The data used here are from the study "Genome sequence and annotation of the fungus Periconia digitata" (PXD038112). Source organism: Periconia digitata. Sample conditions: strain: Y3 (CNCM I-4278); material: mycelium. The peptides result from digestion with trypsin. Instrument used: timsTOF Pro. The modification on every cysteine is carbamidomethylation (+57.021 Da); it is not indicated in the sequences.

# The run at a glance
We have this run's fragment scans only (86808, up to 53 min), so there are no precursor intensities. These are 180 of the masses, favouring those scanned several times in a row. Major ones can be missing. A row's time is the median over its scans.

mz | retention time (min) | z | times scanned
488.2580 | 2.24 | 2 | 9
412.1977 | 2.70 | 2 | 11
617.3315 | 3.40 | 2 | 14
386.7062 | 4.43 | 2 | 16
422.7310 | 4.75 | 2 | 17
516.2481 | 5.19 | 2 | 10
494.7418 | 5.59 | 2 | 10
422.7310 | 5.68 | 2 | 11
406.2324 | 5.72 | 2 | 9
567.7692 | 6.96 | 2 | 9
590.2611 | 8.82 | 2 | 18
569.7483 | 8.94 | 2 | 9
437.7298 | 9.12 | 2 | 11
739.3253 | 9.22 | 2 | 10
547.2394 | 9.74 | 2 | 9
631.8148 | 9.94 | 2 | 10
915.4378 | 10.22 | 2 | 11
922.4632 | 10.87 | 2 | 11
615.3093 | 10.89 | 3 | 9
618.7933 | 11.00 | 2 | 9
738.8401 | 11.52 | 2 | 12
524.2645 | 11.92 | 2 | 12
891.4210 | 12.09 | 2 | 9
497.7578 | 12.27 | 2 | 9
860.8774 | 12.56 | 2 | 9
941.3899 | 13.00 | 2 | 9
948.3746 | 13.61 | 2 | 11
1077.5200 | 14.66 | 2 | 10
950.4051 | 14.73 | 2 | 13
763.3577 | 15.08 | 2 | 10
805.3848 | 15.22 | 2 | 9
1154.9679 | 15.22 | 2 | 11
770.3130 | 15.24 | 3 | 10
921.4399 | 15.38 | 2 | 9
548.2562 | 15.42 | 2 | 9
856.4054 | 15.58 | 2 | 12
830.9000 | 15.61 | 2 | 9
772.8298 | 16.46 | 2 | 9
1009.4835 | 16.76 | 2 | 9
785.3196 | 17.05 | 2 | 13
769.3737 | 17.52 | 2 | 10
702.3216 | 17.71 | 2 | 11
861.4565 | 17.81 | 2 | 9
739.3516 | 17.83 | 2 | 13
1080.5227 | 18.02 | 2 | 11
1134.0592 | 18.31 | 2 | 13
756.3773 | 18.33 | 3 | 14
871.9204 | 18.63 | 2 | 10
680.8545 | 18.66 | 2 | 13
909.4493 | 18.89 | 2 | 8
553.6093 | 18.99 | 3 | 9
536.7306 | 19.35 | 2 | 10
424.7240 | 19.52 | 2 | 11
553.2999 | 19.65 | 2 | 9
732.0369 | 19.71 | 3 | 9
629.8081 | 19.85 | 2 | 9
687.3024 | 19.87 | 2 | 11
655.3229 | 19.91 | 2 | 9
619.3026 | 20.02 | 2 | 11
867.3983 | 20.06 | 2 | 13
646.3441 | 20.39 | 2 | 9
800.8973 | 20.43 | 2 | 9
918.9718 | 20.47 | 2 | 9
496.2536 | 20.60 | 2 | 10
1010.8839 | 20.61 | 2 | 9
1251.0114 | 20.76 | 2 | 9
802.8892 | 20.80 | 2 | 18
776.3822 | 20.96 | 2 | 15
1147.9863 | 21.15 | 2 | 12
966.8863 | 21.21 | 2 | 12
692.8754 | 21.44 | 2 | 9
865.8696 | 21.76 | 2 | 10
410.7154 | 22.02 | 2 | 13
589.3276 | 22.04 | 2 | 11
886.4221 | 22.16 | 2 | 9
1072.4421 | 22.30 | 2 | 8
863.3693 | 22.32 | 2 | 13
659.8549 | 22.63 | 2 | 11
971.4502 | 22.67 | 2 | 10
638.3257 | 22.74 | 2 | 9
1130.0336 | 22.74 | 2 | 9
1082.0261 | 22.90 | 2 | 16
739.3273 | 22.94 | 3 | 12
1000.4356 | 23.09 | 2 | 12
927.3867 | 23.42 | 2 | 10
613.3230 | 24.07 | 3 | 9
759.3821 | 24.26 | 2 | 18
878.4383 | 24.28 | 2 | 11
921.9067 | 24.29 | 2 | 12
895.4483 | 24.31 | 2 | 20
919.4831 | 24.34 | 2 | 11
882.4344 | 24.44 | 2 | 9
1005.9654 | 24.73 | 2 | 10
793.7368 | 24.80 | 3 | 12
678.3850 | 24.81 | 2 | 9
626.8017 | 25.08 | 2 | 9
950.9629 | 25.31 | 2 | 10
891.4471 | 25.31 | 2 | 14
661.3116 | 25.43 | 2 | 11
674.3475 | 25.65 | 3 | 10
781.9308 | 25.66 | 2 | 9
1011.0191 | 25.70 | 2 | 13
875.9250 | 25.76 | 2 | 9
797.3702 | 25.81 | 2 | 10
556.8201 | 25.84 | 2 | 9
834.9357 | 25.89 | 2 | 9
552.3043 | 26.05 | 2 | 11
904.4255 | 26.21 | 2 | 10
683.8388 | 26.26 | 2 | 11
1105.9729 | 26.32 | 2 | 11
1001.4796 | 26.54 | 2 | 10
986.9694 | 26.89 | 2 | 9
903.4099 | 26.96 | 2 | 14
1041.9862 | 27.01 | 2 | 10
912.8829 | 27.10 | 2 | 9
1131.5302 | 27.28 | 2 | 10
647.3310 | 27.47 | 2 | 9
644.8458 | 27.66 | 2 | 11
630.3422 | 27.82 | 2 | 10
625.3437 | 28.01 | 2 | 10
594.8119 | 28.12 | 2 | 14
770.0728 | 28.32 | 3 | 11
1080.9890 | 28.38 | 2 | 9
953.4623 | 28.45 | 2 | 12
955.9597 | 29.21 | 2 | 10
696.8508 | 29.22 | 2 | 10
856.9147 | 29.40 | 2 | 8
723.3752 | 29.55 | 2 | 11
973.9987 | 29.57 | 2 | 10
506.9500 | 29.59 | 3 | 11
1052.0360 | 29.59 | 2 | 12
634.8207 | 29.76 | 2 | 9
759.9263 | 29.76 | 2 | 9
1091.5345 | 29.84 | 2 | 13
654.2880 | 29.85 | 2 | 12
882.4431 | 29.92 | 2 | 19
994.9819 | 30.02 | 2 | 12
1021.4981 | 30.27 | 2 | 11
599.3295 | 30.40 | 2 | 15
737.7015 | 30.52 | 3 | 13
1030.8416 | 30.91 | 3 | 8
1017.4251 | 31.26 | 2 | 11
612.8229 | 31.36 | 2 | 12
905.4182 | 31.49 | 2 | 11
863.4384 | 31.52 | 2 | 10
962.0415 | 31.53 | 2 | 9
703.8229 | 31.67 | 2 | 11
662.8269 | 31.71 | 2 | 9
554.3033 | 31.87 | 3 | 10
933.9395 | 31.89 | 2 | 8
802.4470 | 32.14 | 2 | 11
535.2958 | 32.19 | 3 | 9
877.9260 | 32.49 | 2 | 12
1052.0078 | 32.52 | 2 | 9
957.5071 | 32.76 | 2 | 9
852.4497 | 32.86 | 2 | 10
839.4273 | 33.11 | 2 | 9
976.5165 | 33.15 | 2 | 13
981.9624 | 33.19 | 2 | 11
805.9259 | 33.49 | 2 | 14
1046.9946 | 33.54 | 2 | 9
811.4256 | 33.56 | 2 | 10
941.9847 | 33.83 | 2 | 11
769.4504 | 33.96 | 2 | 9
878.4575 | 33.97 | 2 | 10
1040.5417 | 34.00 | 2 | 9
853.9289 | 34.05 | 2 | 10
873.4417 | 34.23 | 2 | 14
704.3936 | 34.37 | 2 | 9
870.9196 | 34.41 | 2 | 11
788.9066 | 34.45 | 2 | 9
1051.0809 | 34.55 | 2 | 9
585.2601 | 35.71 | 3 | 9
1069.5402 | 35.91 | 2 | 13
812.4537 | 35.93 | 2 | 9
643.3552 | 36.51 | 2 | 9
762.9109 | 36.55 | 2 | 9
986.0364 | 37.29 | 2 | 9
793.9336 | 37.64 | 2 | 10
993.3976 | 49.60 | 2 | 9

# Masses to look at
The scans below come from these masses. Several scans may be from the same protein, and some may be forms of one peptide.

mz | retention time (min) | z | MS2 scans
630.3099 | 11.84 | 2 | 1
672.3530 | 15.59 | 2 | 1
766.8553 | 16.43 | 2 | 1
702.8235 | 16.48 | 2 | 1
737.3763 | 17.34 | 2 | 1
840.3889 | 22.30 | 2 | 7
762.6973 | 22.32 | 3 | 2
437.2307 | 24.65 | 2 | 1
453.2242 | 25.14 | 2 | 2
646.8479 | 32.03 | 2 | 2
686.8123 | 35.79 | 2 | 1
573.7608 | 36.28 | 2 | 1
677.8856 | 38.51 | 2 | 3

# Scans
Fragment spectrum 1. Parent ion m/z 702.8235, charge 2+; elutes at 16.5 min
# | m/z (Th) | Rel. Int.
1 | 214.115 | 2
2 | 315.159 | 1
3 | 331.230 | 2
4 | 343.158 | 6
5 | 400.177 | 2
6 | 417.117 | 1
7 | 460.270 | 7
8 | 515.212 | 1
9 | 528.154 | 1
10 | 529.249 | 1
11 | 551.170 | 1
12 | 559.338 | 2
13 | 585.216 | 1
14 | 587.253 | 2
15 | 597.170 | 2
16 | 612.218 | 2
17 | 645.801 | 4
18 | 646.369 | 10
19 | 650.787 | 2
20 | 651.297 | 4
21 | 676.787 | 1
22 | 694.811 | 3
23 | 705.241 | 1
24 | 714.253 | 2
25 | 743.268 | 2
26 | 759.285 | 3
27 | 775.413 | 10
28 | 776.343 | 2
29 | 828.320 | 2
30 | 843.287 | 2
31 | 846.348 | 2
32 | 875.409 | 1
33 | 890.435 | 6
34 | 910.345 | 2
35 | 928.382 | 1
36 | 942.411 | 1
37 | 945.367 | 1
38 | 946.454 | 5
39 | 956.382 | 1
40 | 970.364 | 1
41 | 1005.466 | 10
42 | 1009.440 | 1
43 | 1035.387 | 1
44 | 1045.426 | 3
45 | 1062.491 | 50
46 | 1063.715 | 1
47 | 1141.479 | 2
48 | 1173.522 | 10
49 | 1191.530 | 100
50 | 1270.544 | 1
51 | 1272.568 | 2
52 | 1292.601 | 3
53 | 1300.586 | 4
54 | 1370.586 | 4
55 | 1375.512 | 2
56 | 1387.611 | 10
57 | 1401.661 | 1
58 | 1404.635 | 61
Identified fragments: b2 = 214.115, a3 = 315.159, y3 = 331.230, b3 = 343.158, b4 = 400.177, y4 = 460.270, b5 = 515.212, y5 = 559.338, y11-H2O++ = 587.253, b6-H2O = 612.218, y12++ = 645.801, y6 = 646.369, b7 = 759.285, y7 = 775.413, y8 = 890.435, b9 = 945.367, y9 = 1005.466, y10 = 1062.491, y11-H2O = 1173.522, y11 = 1191.530, y12-H2O = 1272.568, p = 1404.635
Suggested sequence: NVEGDDESVELAK
How sure: firm, 99%
Not ruled out: none

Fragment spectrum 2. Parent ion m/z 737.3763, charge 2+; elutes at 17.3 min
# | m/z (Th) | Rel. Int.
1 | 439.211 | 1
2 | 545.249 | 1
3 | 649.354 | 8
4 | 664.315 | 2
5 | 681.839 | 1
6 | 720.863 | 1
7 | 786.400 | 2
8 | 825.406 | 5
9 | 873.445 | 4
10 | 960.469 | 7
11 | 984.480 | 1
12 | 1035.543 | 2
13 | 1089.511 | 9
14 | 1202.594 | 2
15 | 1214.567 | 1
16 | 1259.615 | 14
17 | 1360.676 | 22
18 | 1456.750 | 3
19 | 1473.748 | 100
Identified fragments: y3 = 439.211, y9++ = 545.249, y5 = 649.354, b12++ = 664.315, y6 = 786.400, b8 = 825.406, y7 = 873.445, y8 = 960.469, b10 = 1035.543, y9 = 1089.511, y10 = 1202.594, y11 = 1259.615, y12 = 1360.676, p = 1473.748
Suggested sequence: ITGLESSHPLYEK
How sure: firm, 99%
Not ruled out: none

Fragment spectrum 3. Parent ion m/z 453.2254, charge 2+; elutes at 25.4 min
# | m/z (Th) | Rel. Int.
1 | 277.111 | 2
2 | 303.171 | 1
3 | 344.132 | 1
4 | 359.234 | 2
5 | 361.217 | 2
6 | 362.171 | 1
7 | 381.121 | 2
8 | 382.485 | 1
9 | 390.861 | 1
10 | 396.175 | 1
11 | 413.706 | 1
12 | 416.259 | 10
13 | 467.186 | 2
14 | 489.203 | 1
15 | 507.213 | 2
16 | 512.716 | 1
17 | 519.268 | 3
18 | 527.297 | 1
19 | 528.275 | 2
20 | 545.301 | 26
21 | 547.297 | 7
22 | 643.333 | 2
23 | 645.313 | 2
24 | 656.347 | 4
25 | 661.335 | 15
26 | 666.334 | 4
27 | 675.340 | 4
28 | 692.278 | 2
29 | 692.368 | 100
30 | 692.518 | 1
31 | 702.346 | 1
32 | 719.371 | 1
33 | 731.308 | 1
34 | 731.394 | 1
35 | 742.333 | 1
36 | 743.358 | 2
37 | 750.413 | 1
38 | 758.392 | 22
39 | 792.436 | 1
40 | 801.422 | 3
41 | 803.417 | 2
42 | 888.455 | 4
Identified fragments: nothing assigned
Suggested sequence: no peptide assigned

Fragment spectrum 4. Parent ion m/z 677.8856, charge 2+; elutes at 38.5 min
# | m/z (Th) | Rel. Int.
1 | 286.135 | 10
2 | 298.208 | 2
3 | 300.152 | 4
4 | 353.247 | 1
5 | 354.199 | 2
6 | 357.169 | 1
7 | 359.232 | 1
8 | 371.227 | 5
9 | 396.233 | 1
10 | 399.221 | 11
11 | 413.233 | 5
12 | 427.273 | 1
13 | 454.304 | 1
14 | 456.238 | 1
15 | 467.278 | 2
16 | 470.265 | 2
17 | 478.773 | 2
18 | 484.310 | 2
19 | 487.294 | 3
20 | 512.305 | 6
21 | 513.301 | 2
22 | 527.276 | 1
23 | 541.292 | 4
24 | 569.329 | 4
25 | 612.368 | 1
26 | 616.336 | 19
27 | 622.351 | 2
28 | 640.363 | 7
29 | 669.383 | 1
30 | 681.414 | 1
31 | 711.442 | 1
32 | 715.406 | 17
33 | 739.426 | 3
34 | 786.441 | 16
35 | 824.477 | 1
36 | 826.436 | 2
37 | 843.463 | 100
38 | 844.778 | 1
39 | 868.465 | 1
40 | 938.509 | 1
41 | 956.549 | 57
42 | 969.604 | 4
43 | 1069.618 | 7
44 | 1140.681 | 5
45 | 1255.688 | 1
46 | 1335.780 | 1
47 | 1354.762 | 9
Identified fragments: b3 = 286.135, internal ALL = 298.208, internal DAL = 300.152, y3 = 359.232, a4 = 371.227, b4 = 399.221, y8-H2O++ = 413.233, y4-NH3 = 470.265, y9++ = 478.773, a5 = 484.310, y4 = 487.294, b5 = 512.305, b6 = 569.329, a7 = 612.368, y5 = 616.336, b7-H2O = 622.351, b7 = 640.363, y6 = 715.406, b8 = 739.426, y7 = 786.441, y8-NH3 = 826.436, y8 = 843.463, b9 = 868.465, y9 = 956.549, y10 = 1069.618, y11 = 1140.681, y12 = 1255.688, p = 1354.762
Suggested sequence: VDALLGAVEQALR
How sure: firm, 99%
Not ruled out: none

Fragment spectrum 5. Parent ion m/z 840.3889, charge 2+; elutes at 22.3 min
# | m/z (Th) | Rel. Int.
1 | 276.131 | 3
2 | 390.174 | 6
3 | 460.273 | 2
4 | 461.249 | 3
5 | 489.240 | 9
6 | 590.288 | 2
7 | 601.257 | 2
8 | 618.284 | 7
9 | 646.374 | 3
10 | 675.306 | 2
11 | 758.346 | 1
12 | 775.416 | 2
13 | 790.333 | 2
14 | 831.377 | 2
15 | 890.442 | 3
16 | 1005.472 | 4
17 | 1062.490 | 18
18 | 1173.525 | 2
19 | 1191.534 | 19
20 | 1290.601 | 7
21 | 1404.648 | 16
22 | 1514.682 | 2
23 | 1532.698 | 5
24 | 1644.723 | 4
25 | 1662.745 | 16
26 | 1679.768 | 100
Relative to scan 1, the neutral mass is about 275.13 Da heavier. Recurring here: that scan's y4, y6, y7, y8, y9, y10 and y11. Moved by the same mass: that scan's b2 to 489.240 (b4 here), b3 to 618.284 (b5 here), b4 to 675.306 (b6 here), b5 to 790.333 (b7 here).
Identified fragments: b2 = 276.131, b3 = 390.174, y4 = 460.273, a4 = 461.249, b4 = 489.240, a5 = 590.288, b5-NH3 = 601.257, b5 = 618.284, y6 = 646.374, b6 = 675.306, y14-NH3++ = 758.346, y7 = 775.416, b7 = 790.333, p-H2O++ = 831.377, y8 = 890.442, y9 = 1005.472, y10 = 1062.490, y11-H2O = 1173.525, y11 = 1191.534, y12 = 1290.601, y13 = 1404.648, y14-H2O = 1514.682, y14 = 1532.698, p = 1679.768
Suggested sequence: FQNVEGDDESVELAK
How sure: firm, 99%
Not ruled out: none

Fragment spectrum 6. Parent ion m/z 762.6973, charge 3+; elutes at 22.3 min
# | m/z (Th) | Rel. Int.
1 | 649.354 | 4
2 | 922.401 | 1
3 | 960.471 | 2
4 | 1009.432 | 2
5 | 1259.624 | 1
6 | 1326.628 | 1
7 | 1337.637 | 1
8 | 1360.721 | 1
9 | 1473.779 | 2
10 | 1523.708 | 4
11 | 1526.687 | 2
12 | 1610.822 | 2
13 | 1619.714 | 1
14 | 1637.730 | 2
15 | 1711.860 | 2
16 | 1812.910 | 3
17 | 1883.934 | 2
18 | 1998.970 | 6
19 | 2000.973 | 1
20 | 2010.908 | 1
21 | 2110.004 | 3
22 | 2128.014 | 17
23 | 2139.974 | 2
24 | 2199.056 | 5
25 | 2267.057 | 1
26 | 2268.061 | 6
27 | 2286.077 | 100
Compared with scan 2, this peptide measures about 812.33 Da heavier. Recurring here: scan 2's y5, y8 and y11. Moved by the same mass: that scan's b8 to 1637.730 (b16 here).
Identified fragments: y5 = 649.354, y8 = 960.471, y11 = 1259.624, b13 = 1326.628, y14 = 1610.822, b16-H2O = 1619.714, b16 = 1637.730, y15 = 1711.860, y16 = 1812.910, y17 = 1883.934, y18 = 1998.970, b19 = 2010.908, y19-H2O = 2110.004, y19 = 2128.014, b20 = 2139.974, y20 = 2199.056, p = 2286.077
Suggested sequence: SAEDATTHITGLESSHPLYEK
How sure: firm, 99%
Not ruled out: none

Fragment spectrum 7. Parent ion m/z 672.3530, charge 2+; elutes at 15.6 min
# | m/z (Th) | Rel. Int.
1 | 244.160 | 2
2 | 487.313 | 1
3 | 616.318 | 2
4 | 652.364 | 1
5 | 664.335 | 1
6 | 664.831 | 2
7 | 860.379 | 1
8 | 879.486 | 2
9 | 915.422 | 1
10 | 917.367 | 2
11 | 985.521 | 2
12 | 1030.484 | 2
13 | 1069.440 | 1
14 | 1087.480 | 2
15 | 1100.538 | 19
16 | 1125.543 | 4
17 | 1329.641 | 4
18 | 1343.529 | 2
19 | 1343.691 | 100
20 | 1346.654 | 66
Identified fragments: nothing assigned
Suggested sequence: unidentified

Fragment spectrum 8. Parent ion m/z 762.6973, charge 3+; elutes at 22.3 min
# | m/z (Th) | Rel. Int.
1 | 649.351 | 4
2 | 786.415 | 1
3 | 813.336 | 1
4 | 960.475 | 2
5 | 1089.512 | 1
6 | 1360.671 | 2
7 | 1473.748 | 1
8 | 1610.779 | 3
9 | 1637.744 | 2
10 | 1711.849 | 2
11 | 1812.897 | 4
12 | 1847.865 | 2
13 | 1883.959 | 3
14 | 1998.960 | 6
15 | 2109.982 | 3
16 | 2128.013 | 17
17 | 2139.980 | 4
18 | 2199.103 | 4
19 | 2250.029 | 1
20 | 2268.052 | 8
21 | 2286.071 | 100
Same precursor as scan 6 and at about the same time. Recurring here: that scan's b20, y5, y8, y15, y16, y17, y18 and y19.
Identified fragments: y5 = 649.351, y6 = 786.415, b8 = 813.336, y8 = 960.475, y9 = 1089.512, y12 = 1360.671, y13 = 1473.748, b16 = 1637.744, y15 = 1711.849, y16 = 1812.897, b18 = 1847.865, y17 = 1883.959, y18 = 1998.960, y19-H2O = 2109.982, y19 = 2128.013, b20 = 2139.980, p = 2286.071
Suggested sequence: SAEDATTHITGLESSHPLYEK
How sure: firm, 99%
Not ruled out: none

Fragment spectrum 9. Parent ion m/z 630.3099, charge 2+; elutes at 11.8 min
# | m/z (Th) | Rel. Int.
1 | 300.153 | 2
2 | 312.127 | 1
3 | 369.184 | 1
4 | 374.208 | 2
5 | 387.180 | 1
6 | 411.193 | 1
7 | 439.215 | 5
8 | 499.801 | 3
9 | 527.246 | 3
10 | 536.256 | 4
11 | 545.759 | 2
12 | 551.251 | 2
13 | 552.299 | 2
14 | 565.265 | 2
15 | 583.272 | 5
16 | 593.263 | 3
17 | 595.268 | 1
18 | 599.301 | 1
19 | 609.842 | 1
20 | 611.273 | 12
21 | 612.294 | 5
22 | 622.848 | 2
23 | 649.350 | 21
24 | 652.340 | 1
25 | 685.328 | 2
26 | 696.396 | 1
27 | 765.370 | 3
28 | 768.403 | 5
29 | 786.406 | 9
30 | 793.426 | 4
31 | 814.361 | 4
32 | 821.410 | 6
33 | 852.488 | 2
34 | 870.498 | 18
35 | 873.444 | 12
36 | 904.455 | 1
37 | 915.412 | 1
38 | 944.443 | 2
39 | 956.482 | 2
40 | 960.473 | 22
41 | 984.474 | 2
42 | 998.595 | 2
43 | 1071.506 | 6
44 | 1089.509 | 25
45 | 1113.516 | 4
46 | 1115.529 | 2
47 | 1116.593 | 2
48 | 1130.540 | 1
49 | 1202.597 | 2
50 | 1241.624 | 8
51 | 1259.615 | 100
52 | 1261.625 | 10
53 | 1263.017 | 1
Against scan 2, the neutral mass is about 214.13 Da lighter. The peaks in common include scan 2's y3, y5, y6, y7, y8, y9 and y10. Moved by the same mass: scan 2's b8 to 611.273 (b6 here), b10 to 821.410 (b8 here).
Identified fragments: b3 = 300.153, internal SSH = 312.127, b4 = 387.180, y3 = 439.215, y9-H2O++ = 536.256, y4 = 552.299, b6-H2O = 593.263, b6 = 611.273, y5 = 649.350, y6-H2O = 768.403, y6 = 786.406, b8 = 821.410, y7 = 873.444, a9 = 956.482, y8 = 960.473, b9 = 984.474, y9-H2O = 1071.506, y9 = 1089.509, b10 = 1113.516, y10 = 1202.597, p = 1259.615
Suggested sequence: GLESSHPLYEK
How sure: firm, 99%
Not ruled out: none

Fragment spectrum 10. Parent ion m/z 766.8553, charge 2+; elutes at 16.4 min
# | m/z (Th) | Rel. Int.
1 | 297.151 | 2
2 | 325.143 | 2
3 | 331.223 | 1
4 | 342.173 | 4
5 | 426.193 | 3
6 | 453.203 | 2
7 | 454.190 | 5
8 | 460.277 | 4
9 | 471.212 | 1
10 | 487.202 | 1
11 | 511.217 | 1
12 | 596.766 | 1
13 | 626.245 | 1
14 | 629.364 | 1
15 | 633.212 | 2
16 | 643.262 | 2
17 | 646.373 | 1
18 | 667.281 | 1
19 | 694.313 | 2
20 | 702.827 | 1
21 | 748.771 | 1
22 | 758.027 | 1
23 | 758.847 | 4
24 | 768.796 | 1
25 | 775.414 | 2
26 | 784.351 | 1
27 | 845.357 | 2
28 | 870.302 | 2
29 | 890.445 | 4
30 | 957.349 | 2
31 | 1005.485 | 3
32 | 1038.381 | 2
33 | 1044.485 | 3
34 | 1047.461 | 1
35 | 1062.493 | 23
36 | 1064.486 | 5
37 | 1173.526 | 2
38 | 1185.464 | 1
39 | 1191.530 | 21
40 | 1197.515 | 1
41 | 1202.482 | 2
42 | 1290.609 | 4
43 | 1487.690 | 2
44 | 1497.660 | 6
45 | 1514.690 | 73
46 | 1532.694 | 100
Compared with scan 1, the neutral mass is about 128.06 Da heavier. Shared peaks include scan 1's y4, y6, y7, y8, y9, y10 and y11. Shifted by that mass: that scan's b2 to 342.173 (b3 here), b3 to 471.212 (b4 here), b5 to 643.262 (b6 here).
Identified fragments: b3 = 342.173, b4-H2O = 453.203, b4-NH3 = 454.190, y4 = 460.277, b4 = 471.212, b5-NH3 = 511.217, b6-NH3 = 626.245, b6 = 643.262, y6 = 646.373, y13-NH3++ = 694.313, y13++ = 702.827, y7 = 775.414, b8-NH3 = 870.302, y8 = 890.445, b9-NH3 = 957.349, y9 = 1005.485, y10-H2O = 1044.485, y10 = 1062.493, y11-H2O = 1173.526, b11-NH3 = 1185.464, y11 = 1191.530, b11 = 1202.482, y12 = 1290.609
Suggested sequence: QNVEGDDESVELAK
How sure: firm, 99%
Not ruled out: none

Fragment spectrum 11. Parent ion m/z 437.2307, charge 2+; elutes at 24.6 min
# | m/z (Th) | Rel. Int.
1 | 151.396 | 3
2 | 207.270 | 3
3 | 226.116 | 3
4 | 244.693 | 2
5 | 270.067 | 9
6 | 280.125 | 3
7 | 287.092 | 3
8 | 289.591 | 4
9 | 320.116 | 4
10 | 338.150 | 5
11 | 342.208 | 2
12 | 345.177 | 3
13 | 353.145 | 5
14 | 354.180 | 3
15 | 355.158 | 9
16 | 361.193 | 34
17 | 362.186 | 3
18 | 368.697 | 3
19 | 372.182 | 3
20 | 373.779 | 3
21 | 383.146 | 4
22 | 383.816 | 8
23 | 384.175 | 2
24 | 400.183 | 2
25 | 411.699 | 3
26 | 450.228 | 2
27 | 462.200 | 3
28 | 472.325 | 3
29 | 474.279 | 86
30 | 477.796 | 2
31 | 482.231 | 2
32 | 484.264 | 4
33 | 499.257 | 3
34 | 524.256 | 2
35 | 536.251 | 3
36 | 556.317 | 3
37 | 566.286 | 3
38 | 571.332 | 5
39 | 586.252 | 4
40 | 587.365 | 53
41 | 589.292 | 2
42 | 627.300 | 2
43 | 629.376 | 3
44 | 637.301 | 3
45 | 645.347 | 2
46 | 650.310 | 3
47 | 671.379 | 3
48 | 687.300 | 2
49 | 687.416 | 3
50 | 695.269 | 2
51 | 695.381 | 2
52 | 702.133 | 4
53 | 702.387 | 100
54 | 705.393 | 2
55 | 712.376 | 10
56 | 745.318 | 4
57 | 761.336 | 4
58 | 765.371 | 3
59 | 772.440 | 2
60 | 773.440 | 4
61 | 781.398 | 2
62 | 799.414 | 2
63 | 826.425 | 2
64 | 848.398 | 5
Identified fragments: b3-NH3 = 270.067, b3 = 287.092, y2 = 361.193, a4 = 372.182, b4-NH3 = 383.146, b4 = 400.183, y3 = 474.279, y4 = 587.365, y5 = 702.387, y6-NH3 = 799.414
Suggested sequence: GNDLLWR
How sure: good, 95%
Not ruled out: none

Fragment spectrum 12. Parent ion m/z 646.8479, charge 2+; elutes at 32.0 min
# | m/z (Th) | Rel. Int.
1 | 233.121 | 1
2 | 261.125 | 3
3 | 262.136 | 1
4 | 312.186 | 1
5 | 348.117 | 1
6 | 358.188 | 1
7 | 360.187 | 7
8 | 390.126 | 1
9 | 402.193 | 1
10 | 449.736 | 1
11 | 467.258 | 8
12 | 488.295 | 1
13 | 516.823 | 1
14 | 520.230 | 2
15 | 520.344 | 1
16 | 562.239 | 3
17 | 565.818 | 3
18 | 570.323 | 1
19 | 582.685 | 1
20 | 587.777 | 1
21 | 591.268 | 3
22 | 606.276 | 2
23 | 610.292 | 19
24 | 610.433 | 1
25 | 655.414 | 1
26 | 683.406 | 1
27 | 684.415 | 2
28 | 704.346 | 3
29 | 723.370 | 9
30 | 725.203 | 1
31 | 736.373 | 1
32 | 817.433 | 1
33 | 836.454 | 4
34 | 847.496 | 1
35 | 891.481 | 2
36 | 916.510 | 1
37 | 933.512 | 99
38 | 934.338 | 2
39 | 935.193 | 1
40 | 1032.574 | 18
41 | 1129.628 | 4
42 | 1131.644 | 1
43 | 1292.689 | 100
Identified fragments: b2 = 261.125, b3 = 360.187, y8++ = 467.258, internal PVPLL = 520.344, b5 = 570.323, y5 = 610.292, a6 = 655.414, b6 = 683.406, y6 = 723.370, y7 = 836.454, y8 = 933.512, y9 = 1032.574, y10 = 1129.628, p = 1292.689
Suggested sequence: YPVPLLGQYSR
How sure: firm, 99%
Not ruled out: none

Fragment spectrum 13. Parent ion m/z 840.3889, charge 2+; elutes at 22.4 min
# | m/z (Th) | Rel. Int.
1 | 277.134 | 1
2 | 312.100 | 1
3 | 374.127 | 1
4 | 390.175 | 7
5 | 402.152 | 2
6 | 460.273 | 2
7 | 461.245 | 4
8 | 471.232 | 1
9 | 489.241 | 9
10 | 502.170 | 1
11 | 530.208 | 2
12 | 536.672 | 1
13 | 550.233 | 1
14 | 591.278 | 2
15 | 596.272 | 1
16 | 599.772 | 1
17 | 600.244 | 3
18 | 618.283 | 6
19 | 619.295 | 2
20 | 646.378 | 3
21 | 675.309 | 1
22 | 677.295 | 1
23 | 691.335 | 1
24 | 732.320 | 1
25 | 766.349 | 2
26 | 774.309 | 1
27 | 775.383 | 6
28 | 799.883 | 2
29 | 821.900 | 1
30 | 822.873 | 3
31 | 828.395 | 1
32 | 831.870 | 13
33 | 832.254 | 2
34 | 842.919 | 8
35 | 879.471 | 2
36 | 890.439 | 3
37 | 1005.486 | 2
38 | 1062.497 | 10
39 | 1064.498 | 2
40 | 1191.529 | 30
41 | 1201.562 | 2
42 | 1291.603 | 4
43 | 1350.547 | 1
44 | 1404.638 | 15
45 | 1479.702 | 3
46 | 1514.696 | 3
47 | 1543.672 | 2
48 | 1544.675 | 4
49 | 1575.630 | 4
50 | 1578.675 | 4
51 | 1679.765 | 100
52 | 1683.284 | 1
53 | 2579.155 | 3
The same precursor as scan 5 and at about the same time. The peaks in common include scan 5's b5, b6, y4, y6, y8, y10, y11 and y13.
Identified fragments: b3 = 390.175, y4 = 460.273, a4 = 461.245, b4-H2O = 471.232, b4 = 489.241, y11++ = 596.272, b5 = 618.283, y6 = 646.378, b6 = 675.309, p-NH3++ = 831.870, y8 = 890.439, y10 = 1062.497, y11 = 1191.529, y13 = 1404.638, y14-H2O = 1514.696, p = 1679.765
Suggested sequence: FQNVEGDDESVELAK
How sure: firm, 99%
Not ruled out: none

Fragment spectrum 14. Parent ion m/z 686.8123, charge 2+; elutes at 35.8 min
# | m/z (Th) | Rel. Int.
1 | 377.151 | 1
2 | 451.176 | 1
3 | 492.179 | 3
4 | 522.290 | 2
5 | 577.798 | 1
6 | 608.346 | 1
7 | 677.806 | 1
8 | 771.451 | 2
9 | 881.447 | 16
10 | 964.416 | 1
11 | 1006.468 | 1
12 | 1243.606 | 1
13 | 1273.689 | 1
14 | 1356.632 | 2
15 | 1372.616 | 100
Identified fragments: b3 = 377.151, b4 = 492.179, p-H2O++ = 677.806, y7 = 881.447, b8 = 964.416, y10-H2O = 1243.606
Suggested sequence: (pyro)-QQHDPFDLFSR
How sure: good, 90%
Not ruled out: none

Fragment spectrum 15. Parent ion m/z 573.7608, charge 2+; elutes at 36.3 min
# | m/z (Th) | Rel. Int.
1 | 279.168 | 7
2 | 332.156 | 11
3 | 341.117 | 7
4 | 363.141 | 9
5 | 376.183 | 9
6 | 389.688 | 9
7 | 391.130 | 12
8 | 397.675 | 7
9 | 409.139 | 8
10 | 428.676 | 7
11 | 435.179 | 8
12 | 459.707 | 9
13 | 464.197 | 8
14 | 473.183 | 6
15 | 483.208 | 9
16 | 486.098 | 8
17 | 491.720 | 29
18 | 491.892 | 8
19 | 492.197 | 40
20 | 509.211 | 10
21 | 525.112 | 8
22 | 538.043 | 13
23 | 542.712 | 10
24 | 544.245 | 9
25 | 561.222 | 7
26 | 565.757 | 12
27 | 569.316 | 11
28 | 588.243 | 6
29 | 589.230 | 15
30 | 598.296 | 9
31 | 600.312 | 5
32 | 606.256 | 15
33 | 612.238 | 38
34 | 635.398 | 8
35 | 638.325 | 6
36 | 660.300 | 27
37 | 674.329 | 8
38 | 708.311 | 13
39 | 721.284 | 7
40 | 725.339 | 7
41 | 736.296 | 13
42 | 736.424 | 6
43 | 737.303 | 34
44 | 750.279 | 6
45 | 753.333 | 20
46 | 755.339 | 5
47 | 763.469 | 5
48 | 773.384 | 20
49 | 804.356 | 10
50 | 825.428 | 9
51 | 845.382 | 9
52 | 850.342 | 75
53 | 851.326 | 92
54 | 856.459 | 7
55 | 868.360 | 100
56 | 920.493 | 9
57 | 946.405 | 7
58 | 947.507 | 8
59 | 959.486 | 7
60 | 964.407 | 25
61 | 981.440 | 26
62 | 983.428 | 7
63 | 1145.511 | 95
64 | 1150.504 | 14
Identified fragments: y2 = 279.168, y3-H2O = 376.183, b4 = 509.211, b5-H2O = 588.243, b5-NH3 = 589.230, b5 = 606.256, y5 = 638.325, a6 = 725.339, b6-NH3 = 736.296, b6 = 753.333, b7-H2O = 850.342, b7-NH3 = 851.326, b7 = 868.360, b8-NH3 = 964.407, b8 = 981.440
Suggested sequence: QQHDPFDLF
How sure: good, 95%
Not ruled out: none

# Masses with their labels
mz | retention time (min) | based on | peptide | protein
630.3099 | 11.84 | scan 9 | GLESSHPLYEK | Mannitol-1-phosphate 5-dehydrogenase (A0A9W4XR37)
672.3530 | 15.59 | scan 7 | unassigned | -
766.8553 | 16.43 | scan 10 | QNVEGDDESVELAK | Mannitol-1-phosphate 5-dehydrogenase (A0A9W4XR37)
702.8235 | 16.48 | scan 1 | NVEGDDESVELAK | Mannitol-1-phosphate 5-dehydrogenase (A0A9W4XR37)
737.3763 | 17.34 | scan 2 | ITGLESSHPLYEK | Mannitol-1-phosphate 5-dehydrogenase (A0A9W4XR37)
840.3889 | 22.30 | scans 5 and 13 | FQNVEGDDESVELAK | Mannitol-1-phosphate 5-dehydrogenase (A0A9W4XR37)
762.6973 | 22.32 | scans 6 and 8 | SAEDATTHITGLESSHPLYEK | Mannitol-1-phosphate 5-dehydrogenase (A0A9W4XR37)
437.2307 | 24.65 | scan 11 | GNDLLWR | Uncharacterized protein (A0A9W4XKN5)
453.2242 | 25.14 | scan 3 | unassigned | -
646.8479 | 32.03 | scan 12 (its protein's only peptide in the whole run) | YPVPLLGQYSR | Uncharacterized protein (A0A9W4XZG5) (rests on one peptide)
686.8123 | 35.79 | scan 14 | (pyro)-QQHDPFDLFSR | Uncharacterized protein (A0A9W4XKN5)
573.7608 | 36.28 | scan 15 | QQHDPFDLF | Uncharacterized protein (A0A9W4XKN5)
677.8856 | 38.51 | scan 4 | VDALLGAVEQALR | Mannitol-1-phosphate 5-dehydrogenase (A0A9W4XR37)

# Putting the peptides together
- Scans 1, 2, 4, 5, 6, 8, 9, 10 and 13: 7 peptides of Mannitol-1-phosphate 5-dehydrogenase (PDIGIT_LOCUS10693, A0A9W4XR37). These scans cover residues 325-352 and 358-378 of its 389 residues.
- Scans 11, 14 and 15: 3 peptides of Uncharacterized protein (PDIGIT_LOCUS8225, A0A9W4XKN5). These scans cover residues 101-111 and 289-295 of its 420 residues.